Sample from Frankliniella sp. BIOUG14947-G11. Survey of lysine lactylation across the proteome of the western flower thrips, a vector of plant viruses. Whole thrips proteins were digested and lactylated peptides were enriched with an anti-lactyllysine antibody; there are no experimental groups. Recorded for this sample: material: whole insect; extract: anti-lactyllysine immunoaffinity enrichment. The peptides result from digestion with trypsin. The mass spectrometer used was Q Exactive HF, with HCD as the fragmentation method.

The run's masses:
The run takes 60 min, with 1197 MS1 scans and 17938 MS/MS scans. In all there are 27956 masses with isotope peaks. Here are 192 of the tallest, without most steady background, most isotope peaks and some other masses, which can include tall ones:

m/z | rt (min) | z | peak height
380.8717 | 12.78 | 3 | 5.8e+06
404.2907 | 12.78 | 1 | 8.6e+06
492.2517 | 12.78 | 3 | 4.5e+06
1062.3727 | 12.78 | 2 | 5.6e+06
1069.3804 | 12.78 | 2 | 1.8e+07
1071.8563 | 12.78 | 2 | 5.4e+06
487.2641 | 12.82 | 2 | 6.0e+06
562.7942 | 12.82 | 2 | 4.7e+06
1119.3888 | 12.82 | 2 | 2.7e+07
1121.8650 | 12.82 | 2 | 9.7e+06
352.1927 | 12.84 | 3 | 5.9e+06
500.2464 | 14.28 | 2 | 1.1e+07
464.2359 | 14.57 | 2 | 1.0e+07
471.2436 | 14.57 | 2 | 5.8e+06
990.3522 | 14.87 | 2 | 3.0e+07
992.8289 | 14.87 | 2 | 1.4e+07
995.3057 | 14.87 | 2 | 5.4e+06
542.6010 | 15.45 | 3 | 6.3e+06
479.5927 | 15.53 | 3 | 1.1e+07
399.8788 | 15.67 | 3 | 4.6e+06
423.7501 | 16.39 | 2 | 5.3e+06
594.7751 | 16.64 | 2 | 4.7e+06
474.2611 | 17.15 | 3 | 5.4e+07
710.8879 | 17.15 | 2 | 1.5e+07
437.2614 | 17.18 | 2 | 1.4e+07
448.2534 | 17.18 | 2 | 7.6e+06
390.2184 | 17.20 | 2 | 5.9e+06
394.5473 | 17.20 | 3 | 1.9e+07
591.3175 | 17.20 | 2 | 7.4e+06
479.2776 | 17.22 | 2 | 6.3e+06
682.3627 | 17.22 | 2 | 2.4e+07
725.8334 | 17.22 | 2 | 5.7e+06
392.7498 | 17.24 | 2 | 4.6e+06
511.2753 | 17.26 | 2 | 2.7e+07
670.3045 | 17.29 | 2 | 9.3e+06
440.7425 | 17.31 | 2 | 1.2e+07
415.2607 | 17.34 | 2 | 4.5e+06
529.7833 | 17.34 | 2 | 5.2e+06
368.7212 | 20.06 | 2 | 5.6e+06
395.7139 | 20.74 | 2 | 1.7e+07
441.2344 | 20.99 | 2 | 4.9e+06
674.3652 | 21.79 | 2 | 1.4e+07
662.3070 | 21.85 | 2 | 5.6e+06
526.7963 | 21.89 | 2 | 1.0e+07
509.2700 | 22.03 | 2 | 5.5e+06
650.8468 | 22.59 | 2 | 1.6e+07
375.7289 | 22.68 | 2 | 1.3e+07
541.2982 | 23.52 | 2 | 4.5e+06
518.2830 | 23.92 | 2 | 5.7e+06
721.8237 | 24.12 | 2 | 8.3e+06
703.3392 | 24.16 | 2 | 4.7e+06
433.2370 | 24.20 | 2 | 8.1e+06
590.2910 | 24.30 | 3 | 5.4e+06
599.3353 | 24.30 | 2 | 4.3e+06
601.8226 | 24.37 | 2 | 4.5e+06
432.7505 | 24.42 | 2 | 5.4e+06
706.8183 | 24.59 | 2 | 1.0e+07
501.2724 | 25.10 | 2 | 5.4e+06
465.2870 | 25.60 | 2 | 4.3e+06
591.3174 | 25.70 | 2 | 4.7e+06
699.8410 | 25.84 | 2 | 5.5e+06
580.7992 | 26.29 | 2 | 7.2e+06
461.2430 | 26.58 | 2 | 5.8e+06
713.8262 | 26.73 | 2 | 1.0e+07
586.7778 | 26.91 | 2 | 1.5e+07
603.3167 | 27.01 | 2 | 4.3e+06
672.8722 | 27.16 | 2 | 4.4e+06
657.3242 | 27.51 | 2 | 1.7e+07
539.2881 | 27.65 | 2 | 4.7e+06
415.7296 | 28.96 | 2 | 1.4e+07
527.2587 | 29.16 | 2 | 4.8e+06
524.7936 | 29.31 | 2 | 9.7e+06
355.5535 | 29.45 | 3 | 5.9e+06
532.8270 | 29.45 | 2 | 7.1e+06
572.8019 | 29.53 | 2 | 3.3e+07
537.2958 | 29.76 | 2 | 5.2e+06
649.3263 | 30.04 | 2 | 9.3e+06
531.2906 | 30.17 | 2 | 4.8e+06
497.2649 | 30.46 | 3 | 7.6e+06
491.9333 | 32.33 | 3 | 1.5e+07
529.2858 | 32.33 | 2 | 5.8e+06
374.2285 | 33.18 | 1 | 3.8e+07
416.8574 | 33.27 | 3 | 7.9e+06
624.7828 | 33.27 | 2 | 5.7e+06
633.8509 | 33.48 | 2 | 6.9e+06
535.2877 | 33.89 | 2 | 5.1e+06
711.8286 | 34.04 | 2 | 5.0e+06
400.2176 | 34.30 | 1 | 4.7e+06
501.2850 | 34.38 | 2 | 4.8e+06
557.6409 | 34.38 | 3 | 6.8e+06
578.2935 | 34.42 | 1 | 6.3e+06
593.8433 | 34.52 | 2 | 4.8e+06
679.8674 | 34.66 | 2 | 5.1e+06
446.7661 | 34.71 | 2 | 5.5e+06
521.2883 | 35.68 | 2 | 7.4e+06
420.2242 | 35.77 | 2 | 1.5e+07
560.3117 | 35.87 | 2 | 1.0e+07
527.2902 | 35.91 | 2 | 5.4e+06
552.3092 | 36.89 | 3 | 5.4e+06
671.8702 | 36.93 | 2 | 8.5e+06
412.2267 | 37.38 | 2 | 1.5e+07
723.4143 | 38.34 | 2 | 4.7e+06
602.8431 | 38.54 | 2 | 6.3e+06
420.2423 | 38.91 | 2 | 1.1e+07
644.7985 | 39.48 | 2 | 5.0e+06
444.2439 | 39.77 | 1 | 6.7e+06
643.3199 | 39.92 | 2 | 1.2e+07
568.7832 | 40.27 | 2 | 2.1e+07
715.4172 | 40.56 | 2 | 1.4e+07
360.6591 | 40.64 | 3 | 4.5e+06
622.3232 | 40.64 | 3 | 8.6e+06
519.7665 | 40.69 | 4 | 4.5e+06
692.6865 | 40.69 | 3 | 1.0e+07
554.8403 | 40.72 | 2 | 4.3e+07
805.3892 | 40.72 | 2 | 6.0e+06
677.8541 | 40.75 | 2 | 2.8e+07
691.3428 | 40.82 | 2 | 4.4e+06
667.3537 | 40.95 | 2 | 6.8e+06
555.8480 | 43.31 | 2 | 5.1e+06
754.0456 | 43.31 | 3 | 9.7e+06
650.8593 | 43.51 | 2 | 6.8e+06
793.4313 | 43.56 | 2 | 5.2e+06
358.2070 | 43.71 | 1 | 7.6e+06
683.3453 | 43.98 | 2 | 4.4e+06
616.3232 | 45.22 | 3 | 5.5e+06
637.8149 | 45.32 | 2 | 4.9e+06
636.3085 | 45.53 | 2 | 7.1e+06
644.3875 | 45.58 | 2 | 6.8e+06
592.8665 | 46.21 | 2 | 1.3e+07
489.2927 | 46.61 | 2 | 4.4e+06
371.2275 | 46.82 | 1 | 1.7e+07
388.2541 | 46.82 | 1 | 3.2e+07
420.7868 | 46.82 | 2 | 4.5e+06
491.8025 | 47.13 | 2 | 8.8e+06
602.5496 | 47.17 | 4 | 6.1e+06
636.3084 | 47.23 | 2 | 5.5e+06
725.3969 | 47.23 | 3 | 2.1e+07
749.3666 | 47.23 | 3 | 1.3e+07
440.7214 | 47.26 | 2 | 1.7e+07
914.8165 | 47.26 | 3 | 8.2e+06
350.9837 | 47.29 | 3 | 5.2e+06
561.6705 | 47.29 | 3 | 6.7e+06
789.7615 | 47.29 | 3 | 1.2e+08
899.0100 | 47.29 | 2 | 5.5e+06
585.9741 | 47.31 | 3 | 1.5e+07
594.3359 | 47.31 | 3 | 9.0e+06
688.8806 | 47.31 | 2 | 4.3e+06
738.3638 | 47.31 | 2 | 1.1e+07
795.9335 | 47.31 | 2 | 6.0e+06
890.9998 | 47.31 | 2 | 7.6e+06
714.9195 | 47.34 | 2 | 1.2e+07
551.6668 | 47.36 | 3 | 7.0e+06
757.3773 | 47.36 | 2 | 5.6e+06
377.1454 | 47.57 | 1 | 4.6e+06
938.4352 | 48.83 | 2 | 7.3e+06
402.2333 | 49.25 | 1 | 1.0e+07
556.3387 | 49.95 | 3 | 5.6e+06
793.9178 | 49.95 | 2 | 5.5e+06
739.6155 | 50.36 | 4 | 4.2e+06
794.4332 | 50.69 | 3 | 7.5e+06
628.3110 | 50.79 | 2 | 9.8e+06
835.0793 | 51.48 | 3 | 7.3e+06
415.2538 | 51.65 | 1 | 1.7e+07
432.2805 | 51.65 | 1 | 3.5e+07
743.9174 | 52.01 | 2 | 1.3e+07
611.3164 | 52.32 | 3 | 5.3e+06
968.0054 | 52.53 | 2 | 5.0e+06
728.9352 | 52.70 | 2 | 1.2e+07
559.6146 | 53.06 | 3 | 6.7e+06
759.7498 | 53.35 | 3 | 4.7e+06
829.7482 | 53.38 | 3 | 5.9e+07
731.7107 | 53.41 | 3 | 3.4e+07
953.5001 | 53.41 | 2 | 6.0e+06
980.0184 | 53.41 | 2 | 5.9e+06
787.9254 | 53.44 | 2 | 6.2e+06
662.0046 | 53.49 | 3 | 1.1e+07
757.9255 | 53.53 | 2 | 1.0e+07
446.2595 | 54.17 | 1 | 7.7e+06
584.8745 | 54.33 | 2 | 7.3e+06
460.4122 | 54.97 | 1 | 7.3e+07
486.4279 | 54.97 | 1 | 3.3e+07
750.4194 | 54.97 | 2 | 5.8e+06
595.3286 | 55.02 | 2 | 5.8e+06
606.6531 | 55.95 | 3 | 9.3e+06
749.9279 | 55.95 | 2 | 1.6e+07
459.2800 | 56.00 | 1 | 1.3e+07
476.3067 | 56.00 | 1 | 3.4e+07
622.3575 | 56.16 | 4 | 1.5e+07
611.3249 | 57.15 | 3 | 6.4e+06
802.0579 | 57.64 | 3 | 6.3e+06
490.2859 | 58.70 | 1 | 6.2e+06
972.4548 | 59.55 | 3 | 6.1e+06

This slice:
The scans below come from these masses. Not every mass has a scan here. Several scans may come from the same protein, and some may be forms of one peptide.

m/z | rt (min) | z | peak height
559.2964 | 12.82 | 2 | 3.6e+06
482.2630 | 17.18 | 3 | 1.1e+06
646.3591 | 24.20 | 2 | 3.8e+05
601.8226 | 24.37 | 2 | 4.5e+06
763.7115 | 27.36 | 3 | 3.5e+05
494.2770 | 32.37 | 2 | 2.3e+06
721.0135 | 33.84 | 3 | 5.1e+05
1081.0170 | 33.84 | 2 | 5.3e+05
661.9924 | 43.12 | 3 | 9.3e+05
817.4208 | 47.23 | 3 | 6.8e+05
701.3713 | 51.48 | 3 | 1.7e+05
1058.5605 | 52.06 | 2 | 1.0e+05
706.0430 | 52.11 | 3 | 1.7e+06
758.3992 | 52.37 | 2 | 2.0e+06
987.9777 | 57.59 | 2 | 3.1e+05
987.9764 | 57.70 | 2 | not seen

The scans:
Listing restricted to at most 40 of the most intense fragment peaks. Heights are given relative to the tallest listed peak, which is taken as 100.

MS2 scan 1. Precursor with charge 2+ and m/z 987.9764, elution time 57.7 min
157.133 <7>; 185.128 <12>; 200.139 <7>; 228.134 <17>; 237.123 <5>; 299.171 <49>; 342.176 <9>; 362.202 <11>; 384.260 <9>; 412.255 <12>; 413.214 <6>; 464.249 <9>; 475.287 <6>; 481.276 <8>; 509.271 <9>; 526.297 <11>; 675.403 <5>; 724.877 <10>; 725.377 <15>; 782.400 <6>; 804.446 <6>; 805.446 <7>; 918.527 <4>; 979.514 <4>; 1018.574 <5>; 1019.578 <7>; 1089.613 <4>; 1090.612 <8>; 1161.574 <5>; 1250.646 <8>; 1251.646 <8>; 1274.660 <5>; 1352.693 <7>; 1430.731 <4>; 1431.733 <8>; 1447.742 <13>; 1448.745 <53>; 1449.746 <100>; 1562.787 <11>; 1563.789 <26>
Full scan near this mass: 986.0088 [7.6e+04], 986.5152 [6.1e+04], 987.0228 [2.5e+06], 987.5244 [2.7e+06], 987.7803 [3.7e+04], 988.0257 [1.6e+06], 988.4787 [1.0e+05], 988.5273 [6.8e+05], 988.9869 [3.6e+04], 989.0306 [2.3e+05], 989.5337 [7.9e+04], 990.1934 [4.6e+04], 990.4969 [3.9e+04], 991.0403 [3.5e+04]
Peptide call: DVEDLELNLQKSEQDK[+72.0211] - 35% or anything else - 65%
From: Myosin heavy chain, muscle isoform X3 (LOC113201709, A0A9C6X1S5, Frankliniella occidentalis), if the peptide is right
Annotation:
1161.574,y9
1274.660,y10

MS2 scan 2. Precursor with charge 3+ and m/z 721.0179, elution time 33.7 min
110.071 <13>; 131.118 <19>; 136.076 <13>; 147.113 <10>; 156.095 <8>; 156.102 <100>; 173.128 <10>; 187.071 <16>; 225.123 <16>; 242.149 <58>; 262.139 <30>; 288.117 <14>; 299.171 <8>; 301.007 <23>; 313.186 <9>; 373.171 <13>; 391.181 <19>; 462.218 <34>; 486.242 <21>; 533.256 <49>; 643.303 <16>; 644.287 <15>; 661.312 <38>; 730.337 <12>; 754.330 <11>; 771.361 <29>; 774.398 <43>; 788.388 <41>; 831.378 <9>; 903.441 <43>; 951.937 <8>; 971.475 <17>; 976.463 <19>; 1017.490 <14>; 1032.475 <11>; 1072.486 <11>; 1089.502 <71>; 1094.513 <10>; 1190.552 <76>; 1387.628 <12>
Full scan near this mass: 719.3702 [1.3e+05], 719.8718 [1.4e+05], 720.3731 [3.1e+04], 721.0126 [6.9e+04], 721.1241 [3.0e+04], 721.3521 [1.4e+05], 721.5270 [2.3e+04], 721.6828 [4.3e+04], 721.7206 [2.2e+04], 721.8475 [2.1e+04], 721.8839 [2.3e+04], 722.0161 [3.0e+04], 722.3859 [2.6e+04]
Peptide call: LQGETNQK[+72.0211]TGEELQAAEDK - 90%
From: Myosin heavy chain, muscle isoform X3 (LOC113201709, A0A9C6X1S5, Frankliniella occidentalis)
Annotation:
1190.552,y11
1089.502,y10
242.149,b2
533.256,y5
903.441,y8
774.398,y7
661.312,y6
462.218,y4
262.139,y2
771.361,b7
486.242,b8(2+)
391.181,y3
971.475,b8
643.303,b6
225.123,b2-NH3
187.071,internal-GE
644.287,y6-NH3
288.117,internal-GET
373.171,y3-H2O
1387.628,b12
1032.475,y9
754.330,b7-NH3
1072.486,y10-NH3
147.113,y1
313.186,internal-LQA
299.171,b3
951.937,y17-NH3(2+)

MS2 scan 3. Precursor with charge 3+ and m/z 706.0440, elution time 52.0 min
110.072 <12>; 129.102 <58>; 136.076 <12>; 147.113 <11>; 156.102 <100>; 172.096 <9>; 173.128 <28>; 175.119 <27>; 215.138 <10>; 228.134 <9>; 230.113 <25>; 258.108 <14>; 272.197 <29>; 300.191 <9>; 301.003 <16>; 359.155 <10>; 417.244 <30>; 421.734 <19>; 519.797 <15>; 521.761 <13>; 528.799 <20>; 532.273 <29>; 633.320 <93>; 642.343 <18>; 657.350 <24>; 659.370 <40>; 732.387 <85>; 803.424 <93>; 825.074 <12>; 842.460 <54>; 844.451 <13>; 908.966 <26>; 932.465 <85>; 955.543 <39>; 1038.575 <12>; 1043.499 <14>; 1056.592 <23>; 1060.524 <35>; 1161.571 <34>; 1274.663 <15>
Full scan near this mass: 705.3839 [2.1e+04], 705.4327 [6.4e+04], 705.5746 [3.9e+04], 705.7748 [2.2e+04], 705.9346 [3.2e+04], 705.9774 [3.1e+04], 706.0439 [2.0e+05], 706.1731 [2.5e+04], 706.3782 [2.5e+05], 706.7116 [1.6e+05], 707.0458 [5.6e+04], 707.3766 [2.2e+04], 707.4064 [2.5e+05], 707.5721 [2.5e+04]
Peptide call: KVEGDLK[+72.0211]LTQEAVTDLER - 90%
From: Myosin heavy chain, muscle isoform X3 (LOC113201709, A0A9C6X1S5, Frankliniella occidentalis)
Annotation:
633.320,y5
803.424,y7
732.387,y6
932.465,y8
842.460,b7
955.543,b8
1060.524,y9
1161.571,y10
417.244,y3
532.273,y4
175.119,y1
230.113,internal-TQ
657.350,b11(2+)
1056.592,b9
528.799,b9(2+)
421.734,b7(2+)
642.343,b6
1274.663,y11
519.797,b9-H2O(2+)
1043.499,y9-NH3
258.108,internal-QE
521.761,y9-H2O(2+)
1038.575,b9-H2O
215.138,internal-LT
359.155,internal-TQE

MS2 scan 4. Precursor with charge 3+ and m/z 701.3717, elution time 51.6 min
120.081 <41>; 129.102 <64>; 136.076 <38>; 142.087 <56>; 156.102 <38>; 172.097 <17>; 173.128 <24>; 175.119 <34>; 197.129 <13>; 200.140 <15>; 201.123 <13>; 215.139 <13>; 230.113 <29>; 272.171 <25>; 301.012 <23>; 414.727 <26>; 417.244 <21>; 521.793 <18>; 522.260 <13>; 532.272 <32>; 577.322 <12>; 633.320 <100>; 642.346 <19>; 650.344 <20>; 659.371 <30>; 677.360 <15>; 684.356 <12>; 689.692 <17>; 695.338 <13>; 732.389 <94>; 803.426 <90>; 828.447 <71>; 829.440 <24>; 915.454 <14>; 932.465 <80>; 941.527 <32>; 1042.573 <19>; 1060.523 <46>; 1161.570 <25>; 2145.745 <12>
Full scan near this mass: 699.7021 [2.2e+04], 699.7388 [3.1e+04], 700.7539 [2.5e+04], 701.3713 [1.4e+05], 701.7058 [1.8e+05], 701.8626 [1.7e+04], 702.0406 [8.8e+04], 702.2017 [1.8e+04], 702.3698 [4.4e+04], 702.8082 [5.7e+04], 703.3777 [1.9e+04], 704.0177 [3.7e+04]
Compared with scan 3, the neutral mass is about 14.02 Da lighter. Shared peaks include that scan's y3, y4, y5, y6, y7, y8, y9 and y10. Shifted by that mass, divided by the ion's charge: scan 3's b7 to 828.447, b7(2+) to 414.727, b8 to 941.527, b9 to 1042.573, b9(2+) to 521.793.
Peptide call: KVEGDLK[+58.0055]LTQEAVTDLER - 75% or anything else - 25%
From: Myosin heavy chain, muscle isoform X3 (LOC113201709, A0A9C6X1S5, Frankliniella occidentalis), if the peptide is right
Annotation:
633.320,y5
732.389,y6
803.426,y7
932.465,y8
828.447,b7
1060.523,y9
175.119,y1
941.527,b8
532.272,y4
230.113,internal-TQ
414.727,b7(2+)
1161.570,y10
173.128,internal-VT-CO
417.244,y3
650.344,b11(2+)
642.346,b6
1042.573,b9
521.793,b9(2+)
215.139,internal-LT
201.123,internal-VT
197.129,internal-LT-H2O
522.260,y9-NH3(2+)

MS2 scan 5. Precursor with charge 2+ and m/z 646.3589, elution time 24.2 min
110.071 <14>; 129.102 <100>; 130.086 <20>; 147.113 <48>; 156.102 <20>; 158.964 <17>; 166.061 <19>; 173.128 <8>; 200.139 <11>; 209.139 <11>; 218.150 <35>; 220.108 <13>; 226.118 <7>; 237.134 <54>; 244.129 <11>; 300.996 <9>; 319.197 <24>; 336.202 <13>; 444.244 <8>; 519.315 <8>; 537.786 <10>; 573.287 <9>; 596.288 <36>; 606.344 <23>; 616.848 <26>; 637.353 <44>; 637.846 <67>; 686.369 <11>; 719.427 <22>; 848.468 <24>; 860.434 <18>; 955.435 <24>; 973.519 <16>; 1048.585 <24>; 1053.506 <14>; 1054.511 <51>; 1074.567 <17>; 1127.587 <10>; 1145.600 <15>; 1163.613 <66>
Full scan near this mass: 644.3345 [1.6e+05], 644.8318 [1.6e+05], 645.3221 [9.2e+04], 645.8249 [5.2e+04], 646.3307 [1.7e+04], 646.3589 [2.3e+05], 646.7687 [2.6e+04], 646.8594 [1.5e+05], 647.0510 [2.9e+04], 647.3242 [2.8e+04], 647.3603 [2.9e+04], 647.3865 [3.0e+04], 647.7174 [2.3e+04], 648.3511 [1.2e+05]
Peptide call: KDK[+72.0211]EISSLTAK - 90%
From: Myosin heavy chain, muscle isoform X3 (LOC113201709, A0A9C6X1S5, Frankliniella occidentalis)
Annotation:
129.102,y1-H2O
637.846,prec-NH3(2+)
1163.613,y10
147.113,y1
637.353,prec-H2O(2+)
218.150,y2
1048.585,y9
319.197,y3
848.468,y8
606.344,y6
719.427,y7
130.086,y1-NH3
860.434,b7
1074.567,b9
973.519,b8
1145.600,b10
244.129,b2
686.369,b5
200.139,y2-H2O
1127.587,b10-H2O
537.786,b9(2+)
573.287,b4
519.315,y5
444.244,b3
226.118,b2-H2O

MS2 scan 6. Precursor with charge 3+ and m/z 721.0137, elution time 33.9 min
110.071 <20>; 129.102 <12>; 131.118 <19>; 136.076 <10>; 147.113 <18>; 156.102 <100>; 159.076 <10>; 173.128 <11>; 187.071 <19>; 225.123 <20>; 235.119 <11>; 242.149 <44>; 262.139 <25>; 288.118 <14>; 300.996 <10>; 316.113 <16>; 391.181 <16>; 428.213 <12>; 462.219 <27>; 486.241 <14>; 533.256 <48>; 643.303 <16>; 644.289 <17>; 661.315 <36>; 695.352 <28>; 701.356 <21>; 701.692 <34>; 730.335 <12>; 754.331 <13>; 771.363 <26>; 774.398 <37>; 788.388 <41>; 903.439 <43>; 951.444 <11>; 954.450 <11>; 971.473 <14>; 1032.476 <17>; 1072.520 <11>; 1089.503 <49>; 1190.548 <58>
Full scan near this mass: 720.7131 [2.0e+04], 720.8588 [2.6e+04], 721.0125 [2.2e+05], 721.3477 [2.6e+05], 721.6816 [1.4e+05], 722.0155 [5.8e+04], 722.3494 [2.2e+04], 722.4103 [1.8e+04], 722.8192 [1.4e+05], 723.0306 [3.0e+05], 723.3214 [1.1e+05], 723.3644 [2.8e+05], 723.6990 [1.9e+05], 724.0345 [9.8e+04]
Same precursor as scan 2 and at about the same time. Shared peaks include scan 2's y4, y5, y6, y7, y8, y9, y10 and y11.
Peptide call: LQGETNQK[+72.0211]TGEELQAAEDK - 90%
From: Myosin heavy chain, muscle isoform X3 (LOC113201709, A0A9C6X1S5, Frankliniella occidentalis)
Annotation:
1190.548,y11
1089.503,y10
533.256,y5
242.149,b2
903.439,y8
774.398,y7
661.315,y6
462.219,y4
771.363,b7
262.139,y2
225.123,b2-NH3
187.071,internal-GE
147.113,y1
1032.476,y9
644.289,y6-NH3
316.113,internal-GEE
643.303,b6
391.181,y3
971.473,b8
486.241,b8(2+)
288.118,internal-GET
754.331,b7-NH3
129.102,y1-H2O
428.213,b4
954.450,b8-NH3
951.444,y17-H2O(2+)
1072.520,b9
159.076,internal-TG

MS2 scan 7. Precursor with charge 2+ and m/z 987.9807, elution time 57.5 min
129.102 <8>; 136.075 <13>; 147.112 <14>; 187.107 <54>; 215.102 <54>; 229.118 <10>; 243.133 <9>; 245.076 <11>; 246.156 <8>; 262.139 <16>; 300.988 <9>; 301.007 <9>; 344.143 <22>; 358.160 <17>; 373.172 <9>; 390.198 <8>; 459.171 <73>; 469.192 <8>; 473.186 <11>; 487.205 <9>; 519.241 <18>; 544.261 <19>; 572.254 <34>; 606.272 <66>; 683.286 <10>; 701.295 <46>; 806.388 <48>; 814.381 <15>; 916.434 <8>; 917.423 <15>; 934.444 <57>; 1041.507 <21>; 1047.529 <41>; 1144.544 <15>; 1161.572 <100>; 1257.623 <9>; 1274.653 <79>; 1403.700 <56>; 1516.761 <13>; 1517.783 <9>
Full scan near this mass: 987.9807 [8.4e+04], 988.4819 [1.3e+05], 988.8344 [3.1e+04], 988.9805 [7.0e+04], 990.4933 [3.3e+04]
Peptide call: DVEDLELNLQK[+72.0211]SEQDK - 90%
From: Myosin heavy chain, muscle isoform X3 (LOC113201709, A0A9C6X1S5, Frankliniella occidentalis)
Annotation:
1161.572,y9
1274.653,y10
459.171,b4
606.272,y5
934.444,y7
1403.700,y11
215.102,b2
187.107,a2
806.388,y6
701.295,b6
1047.529,y8
572.254,b5
344.143,b3
1041.507,b9
544.261,a5
519.241,y4
358.160,internal-EDL
262.139,y2
917.423,y7-NH3
814.381,b7
1144.544,y9-NH3
147.112,y1
245.076,internal-ED
683.286,b6-H2O
229.118,internal-VE
1257.623,y10-NH3
487.205,internal-EDLE
373.172,y3-NH3
243.133,internal-LE
390.198,y3
916.434,y7-H2O
129.102,y1-H2O

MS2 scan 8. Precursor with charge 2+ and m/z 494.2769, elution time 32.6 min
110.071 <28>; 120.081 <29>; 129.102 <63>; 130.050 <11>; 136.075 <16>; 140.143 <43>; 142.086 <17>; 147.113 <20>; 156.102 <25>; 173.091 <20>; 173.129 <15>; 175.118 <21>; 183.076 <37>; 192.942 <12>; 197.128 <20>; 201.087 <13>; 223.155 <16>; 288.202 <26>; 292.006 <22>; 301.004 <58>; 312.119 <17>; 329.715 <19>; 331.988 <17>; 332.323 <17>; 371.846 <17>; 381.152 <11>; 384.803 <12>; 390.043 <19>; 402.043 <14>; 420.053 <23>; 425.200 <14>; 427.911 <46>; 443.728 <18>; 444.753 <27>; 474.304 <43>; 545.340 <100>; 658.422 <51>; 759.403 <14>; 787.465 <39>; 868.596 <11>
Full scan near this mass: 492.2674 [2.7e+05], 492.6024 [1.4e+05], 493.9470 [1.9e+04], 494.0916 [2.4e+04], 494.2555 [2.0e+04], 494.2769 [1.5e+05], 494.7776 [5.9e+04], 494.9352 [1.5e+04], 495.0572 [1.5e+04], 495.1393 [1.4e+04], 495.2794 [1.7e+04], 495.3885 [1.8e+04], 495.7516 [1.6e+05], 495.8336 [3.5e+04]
Peptide call: EAELAK[+58.0055]LR - 75% or anything else - 25%
From: Myosin heavy chain, muscle isoform X3 (LOC113201709, A0A9C6X1S5, Frankliniella occidentalis), if the peptide is right
Annotation:
545.340,y4
658.422,y5
474.304,y3
787.465,y6
183.076,b2-H2O
288.202,y2
175.118,y1
173.091,a2
329.715,y5(2+)
312.119,b3-H2O
425.200,b4-H2O
201.087,b2

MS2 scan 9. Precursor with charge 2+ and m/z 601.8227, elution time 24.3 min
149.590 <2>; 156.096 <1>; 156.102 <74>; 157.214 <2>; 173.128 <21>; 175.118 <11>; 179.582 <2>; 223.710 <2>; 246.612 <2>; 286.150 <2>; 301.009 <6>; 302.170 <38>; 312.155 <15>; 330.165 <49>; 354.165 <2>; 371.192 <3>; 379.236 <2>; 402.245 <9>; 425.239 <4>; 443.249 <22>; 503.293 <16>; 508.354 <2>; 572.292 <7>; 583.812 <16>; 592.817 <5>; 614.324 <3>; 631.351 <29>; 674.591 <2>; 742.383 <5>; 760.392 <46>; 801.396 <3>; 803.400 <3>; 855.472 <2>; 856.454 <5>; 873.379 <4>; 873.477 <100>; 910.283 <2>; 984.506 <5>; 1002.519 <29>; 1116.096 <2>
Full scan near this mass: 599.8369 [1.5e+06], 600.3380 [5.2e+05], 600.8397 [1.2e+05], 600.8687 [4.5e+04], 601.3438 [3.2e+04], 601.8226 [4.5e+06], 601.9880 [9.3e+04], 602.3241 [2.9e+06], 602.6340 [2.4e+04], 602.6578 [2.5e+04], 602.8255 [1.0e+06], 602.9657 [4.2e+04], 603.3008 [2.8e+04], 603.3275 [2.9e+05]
Peptide call: K[+72.0211]ELEQTVQR - 90%
From: Myosin heavy chain, muscle isoform X3 (LOC113201709, A0A9C6X1S5, Frankliniella occidentalis)
Annotation:
873.477,y7
330.165,b2
760.392,y6
302.170,a2
631.351,y5
1002.519,y8
443.249,b3
173.128,a1
503.293,y4
312.155,b2-H2O
175.118,y1
402.245,y3
572.292,b4
742.383,y6-H2O
592.817,prec-H2O(2+)
984.506,y8-H2O
856.454,y7-NH3
425.239,b3-H2O
614.324,y5-NH3
371.192,internal-LEQ
801.396,b6
855.472,y7-H2O
286.150,y2-NH3

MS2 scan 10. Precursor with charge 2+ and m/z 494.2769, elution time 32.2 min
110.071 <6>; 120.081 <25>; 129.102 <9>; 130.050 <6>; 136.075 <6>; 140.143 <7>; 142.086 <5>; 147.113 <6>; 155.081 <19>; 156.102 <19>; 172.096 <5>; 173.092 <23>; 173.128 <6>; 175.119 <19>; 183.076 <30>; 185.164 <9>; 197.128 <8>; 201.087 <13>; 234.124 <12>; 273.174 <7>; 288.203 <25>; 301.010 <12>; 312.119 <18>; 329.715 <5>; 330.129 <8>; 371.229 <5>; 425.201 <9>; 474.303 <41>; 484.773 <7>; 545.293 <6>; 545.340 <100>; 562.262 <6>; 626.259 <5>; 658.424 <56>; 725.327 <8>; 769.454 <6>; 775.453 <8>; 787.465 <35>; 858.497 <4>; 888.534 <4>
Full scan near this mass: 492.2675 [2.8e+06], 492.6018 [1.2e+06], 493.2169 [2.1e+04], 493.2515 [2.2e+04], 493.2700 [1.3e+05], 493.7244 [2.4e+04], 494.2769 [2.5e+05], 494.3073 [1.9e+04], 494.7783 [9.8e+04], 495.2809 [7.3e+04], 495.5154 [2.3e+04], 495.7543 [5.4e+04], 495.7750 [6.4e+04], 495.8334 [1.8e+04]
Peptide call: EAELAK[+58.0055]LR - 75% or anything else - 25%
From: Myosin heavy chain, muscle isoform X3 (LOC113201709, A0A9C6X1S5, Frankliniella occidentalis), if the peptide is right
Annotation:
545.340,y4
658.424,y5
474.303,y3
787.465,y6
183.076,b2-H2O
288.203,y2
173.092,a2
175.119,y1
312.119,b3-H2O
201.087,b2
425.201,b4-H2O
330.129,b3
273.174,y4(2+)
769.454,y6-H2O
329.715,y5(2+)
371.229,internal-LAK[+58.0055]
858.497,y7

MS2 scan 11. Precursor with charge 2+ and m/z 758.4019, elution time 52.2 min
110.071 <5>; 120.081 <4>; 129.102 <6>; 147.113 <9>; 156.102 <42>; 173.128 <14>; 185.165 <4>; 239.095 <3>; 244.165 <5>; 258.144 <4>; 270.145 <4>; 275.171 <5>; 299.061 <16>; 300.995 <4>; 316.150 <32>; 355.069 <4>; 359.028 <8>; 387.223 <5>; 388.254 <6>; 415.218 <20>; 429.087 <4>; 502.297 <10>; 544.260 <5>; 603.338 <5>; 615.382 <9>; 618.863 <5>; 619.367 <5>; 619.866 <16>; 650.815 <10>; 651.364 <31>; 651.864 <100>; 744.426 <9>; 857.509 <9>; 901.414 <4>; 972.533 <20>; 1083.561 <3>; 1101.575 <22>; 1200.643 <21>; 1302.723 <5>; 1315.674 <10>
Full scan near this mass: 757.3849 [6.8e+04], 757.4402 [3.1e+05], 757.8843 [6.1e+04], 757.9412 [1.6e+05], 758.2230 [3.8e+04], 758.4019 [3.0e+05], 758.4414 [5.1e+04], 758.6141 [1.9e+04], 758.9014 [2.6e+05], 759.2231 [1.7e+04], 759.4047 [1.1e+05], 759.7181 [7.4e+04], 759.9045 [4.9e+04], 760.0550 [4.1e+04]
Peptide call: K[+72.0211]DVEDLELNLQK - 90%
From: Myosin heavy chain, muscle isoform X3 (LOC113201709, A0A9C6X1S5, Frankliniella occidentalis)
Annotation:
316.150,b2
1101.575,y9
1200.643,y10
415.218,b3
972.533,y8
173.128,a1
502.297,y4
1315.674,y11
744.426,y6
857.509,y7
615.382,y5
147.113,y1
129.102,y1-H2O
388.254,y3
544.260,b4
387.223,a3
275.171,y2
258.144,y2-NH3
901.414,b7
1083.561,y9-H2O

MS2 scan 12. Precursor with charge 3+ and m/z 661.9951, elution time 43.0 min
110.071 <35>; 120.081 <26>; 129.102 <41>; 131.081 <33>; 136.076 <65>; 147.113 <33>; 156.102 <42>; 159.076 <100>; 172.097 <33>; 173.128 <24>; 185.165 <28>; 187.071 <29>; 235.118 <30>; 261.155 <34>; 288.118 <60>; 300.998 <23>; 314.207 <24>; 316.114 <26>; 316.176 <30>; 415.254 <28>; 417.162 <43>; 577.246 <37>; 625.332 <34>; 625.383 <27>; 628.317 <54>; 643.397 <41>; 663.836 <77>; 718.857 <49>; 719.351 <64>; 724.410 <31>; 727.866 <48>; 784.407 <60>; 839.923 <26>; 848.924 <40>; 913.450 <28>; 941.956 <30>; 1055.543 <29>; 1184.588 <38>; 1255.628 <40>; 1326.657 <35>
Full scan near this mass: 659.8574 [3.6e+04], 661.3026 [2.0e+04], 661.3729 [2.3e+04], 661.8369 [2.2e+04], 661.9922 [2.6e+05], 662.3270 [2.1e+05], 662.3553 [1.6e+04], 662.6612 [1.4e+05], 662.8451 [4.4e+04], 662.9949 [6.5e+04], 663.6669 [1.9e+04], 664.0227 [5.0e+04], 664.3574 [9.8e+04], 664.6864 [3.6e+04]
Peptide call: TGEELQ[+0.9840]AAEDK[+86.0368]VNHLNK picked at isotope +1 - 40% or anything else - 60%
From: Myosin heavy chain, muscle isoform X3 (LOC113201709, A0A9C6X1S5, Frankliniella occidentalis), if the peptide is right
Annotation:
159.076,b2
288.118,b3
718.857,y12-NH3(2+)
417.162,b4
129.102,y1-H2O
110.071,immonium H
261.155,y2
147.113,y1
131.081,y2(2+)
724.410,y6
316.114,internal-GEE
839.923,y14-NH3(2+)

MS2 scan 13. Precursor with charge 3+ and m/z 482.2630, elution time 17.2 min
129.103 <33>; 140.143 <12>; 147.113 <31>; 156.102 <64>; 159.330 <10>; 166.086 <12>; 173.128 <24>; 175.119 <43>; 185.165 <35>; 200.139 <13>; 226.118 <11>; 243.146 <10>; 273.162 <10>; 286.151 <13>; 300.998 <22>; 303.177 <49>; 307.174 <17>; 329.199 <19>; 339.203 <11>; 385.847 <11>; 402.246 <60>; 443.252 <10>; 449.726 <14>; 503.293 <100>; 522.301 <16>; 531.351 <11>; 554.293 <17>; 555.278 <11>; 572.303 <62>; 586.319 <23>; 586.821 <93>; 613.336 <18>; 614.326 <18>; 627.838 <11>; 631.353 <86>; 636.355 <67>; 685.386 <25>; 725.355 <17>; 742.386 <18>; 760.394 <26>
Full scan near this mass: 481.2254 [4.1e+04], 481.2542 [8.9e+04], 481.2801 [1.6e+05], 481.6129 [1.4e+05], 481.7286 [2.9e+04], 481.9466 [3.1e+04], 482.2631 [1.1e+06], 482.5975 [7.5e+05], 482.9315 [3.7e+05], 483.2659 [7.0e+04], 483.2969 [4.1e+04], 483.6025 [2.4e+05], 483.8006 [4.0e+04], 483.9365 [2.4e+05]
Against scan 9, this peptide measures about 242.14 Da heavier. The peaks in common include scan 9's y1, y3, y4, y5 and y6. Moved by the same mass: scan 9's b2 to 572.303 (b4 here), b3 to 685.386 (b5 here).
Peptide call: NKK[+72.0211]ELEQTVQR - 85% or anything else - 15%
From: Myosin heavy chain, muscle isoform X3 (LOC113201709, A0A9C6X1S5, Frankliniella occidentalis)
Annotation:
503.293,y4
631.353,y5
572.303,b4
402.246,y3
303.177,y2
175.119,y1
760.394,y6
685.386,b5
613.336,y5-H2O
742.386,y6-H2O
614.326,y5-NH3
554.293,b4-H2O
307.174,y5-H2O(2+)
286.151,y2-NH3
555.278,b4-NH3
226.118,b2-NH3
443.252,internal-K[+72.0211]EL
243.146,b2

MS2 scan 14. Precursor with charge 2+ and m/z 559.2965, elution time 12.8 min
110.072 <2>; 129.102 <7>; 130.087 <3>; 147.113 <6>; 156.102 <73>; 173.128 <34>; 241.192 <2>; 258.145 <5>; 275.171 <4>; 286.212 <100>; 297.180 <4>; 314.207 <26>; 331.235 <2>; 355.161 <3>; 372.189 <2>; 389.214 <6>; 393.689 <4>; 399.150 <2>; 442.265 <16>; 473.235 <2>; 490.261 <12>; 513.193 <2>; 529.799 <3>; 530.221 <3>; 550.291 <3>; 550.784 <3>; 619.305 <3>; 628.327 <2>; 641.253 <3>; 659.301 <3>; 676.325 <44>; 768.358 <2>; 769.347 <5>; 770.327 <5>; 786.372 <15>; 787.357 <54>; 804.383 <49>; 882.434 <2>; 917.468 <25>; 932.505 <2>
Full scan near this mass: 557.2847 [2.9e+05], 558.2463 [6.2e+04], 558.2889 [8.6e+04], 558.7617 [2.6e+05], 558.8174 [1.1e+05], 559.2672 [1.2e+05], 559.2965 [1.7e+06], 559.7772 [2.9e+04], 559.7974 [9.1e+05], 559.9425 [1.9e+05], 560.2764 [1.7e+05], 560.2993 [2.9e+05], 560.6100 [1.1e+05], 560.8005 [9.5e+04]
Peptide call: K[+72.0211]LQGETNQK - 90%
From: Myosin heavy chain, muscle isoform X3 (LOC113201709, A0A9C6X1S5, Frankliniella occidentalis)
Annotation:
286.212,a2
787.357,y7-NH3
804.383,y7
676.325,y6
173.128,a1
314.207,b2
917.468,y8
442.265,b3
786.372,y7-H2O
490.261,y4
129.102,y1-H2O
389.214,y3
147.113,y1
258.145,y2-NH3
393.689,y7-H2O(2+)
275.171,y2
297.180,b2-NH3
619.305,y5
550.291,prec-H2O(2+)
550.784,prec-NH3(2+)
659.301,y6-NH3
130.087,y1-NH3
372.189,y3-NH3
628.327,b5
473.235,y4-NH3

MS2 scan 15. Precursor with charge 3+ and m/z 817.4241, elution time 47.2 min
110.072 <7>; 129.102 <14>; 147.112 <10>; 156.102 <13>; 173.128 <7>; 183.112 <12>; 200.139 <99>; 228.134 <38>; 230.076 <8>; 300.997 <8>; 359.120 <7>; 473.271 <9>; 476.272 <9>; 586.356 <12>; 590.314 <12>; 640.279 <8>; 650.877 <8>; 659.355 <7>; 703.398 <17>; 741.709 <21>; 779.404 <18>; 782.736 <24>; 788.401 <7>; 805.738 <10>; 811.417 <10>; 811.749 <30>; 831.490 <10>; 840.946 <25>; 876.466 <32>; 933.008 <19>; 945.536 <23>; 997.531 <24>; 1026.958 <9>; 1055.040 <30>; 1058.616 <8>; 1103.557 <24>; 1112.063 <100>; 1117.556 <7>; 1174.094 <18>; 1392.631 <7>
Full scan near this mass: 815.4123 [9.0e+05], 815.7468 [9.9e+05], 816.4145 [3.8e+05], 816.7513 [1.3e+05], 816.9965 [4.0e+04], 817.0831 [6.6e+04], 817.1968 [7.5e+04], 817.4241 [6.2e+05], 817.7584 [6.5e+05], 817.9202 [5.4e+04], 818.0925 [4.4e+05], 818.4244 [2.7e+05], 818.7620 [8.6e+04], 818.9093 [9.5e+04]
Peptide call: NLNDEIAHQDELINKLNK[+72.0211]EK - 90%
From: Myosin heavy chain, muscle isoform X3 (LOC113201709, A0A9C6X1S5, Frankliniella occidentalis)
Annotation:
1112.063,y18(2+)
200.139,a2
228.134,b2
876.466,y14(2+)
1055.040,y17(2+)
811.749,prec-NH3(3+)
840.946,y13(2+)
997.531,y16(2+)
1103.557,y18-NH3(2+)
945.536,y7
741.709,y18(3+)
933.008,y15(2+)
779.404,y19(3+)
703.398,y5
129.102,y1-H2O
590.314,y4
586.356,y9(2+)
811.417,prec-H2O(3+)
147.112,y1
831.490,y6
473.271,y7(2+)
476.272,y3
230.076,internal-ND
640.279,b11(2+)
650.877,y10(2+)
1058.616,y8
1392.631,b12
359.120,internal-NDE
110.072,immonium H

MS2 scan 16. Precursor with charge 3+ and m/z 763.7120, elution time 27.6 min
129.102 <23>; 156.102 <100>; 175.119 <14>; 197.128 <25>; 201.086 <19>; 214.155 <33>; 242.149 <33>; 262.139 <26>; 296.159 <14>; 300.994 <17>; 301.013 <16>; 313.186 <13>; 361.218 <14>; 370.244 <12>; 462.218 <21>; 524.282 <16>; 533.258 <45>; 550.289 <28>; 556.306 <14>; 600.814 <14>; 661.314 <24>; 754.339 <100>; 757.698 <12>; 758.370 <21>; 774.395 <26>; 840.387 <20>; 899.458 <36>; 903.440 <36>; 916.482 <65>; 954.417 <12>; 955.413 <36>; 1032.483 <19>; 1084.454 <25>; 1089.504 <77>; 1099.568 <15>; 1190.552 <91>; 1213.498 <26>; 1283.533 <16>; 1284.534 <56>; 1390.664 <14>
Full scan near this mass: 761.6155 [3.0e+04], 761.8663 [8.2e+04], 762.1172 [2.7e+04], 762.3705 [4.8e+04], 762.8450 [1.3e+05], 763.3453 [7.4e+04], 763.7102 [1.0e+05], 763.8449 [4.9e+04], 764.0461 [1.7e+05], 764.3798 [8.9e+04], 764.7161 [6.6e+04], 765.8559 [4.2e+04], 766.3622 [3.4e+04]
Compared with scan 2, the neutral mass is about 128.08 Da heavier. Shared peaks include scan 2's y4, y5, y6, y7, y8, y9, y10 and y11. Shifted by that mass, divided by the ion's charge: that scan's b7 to 899.458 (b8 here), b8 to 1099.568 (b9 here), b8(2+) to 550.289 (b9(2+) here).
Peptide call: KLQGETNQK[+72.0211]TGEELQAAEDK - 90%
From: Myosin heavy chain, muscle isoform X3 (LOC113201709, A0A9C6X1S5, Frankliniella occidentalis)
Annotation:
1190.552,y11
1089.504,y10
533.258,y5
899.458,b8
903.440,y8
214.155,internal-LQ-CO
242.149,internal-LQ
550.289,b9(2+)
774.395,y7
262.139,y2
661.314,y6
129.102,y1-H2O
462.218,y4
758.370,b13(2+)
201.086,internal-AE
1032.483,y9
1099.568,b9
556.306,b5
1390.664,y12
600.814,b10(2+)
313.186,internal-LQA
370.244,b3

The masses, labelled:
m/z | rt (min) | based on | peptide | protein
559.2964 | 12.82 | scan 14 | K[+72.0211]LQGETNQK | Myosin heavy chain, muscle isoform X3 (A0A9C6X1S5)
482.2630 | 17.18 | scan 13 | NKK[+72.0211]ELEQTVQR | Myosin heavy chain, muscle isoform X3 (A0A9C6X1S5)
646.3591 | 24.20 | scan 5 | KDK[+72.0211]EISSLTAK | Myosin heavy chain, muscle isoform X3 (A0A9C6X1S5)
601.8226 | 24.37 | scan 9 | K[+72.0211]ELEQTVQR | Myosin heavy chain, muscle isoform X3 (A0A9C6X1S5)
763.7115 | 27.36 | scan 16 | KLQGETNQK[+72.0211]TGEELQAAEDK | Myosin heavy chain, muscle isoform X3 (A0A9C6X1S5)
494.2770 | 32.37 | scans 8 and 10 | EAELAK[+58.0055]LR (uncertain) | Myosin heavy chain, muscle isoform X3 (A0A9C6X1S5), if the peptide is right
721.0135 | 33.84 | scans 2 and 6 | LQGETNQK[+72.0211]TGEELQAAEDK | Myosin heavy chain, muscle isoform X3 (A0A9C6X1S5)
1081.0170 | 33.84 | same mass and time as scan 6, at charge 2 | LQGETNQK[+72.0211]TGEELQAAEDK | Myosin heavy chain, muscle isoform X3 (A0A9C6X1S5)
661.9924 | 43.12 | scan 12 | TGEELQ[+0.9840]AAEDK[+86.0368]VNHLNK picked at isotope +1 (only a guess) | Myosin heavy chain, muscle isoform X3 (A0A9C6X1S5), if the peptide is right
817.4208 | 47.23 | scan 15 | NLNDEIAHQDELINKLNK[+72.0211]EK | Myosin heavy chain, muscle isoform X3 (A0A9C6X1S5)
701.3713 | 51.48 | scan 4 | KVEGDLK[+58.0055]LTQEAVTDLER (uncertain) | Myosin heavy chain, muscle isoform X3 (A0A9C6X1S5), if the peptide is right
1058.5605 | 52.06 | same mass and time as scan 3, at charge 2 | KVEGDLK[+72.0211]LTQEAVTDLER | Myosin heavy chain, muscle isoform X3 (A0A9C6X1S5)
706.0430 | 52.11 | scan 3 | KVEGDLK[+72.0211]LTQEAVTDLER | Myosin heavy chain, muscle isoform X3 (A0A9C6X1S5)
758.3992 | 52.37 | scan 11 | K[+72.0211]DVEDLELNLQK | Myosin heavy chain, muscle isoform X3 (A0A9C6X1S5)
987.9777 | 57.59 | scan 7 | DVEDLELNLQK[+72.0211]SEQDK | Myosin heavy chain, muscle isoform X3 (A0A9C6X1S5)
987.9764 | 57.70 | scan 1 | DVEDLELNLQKSEQDK[+72.0211] (only a guess) | Myosin heavy chain, muscle isoform X3 (A0A9C6X1S5), if the peptide is right

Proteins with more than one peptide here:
- Scans 2, 3, 5, 6, 7, 9, 11, 13, 14, 15 and 16: 10 peptides of Myosin heavy chain, muscle isoform X3 (LOC113201709, A0A9C6X1S5, Frankliniella occidentalis). These scans cover residues 958-974, 983-1022 and 1060-1099 of its 1968 residues. Scans 1, 4, 8, 10 and 12 may belong here too.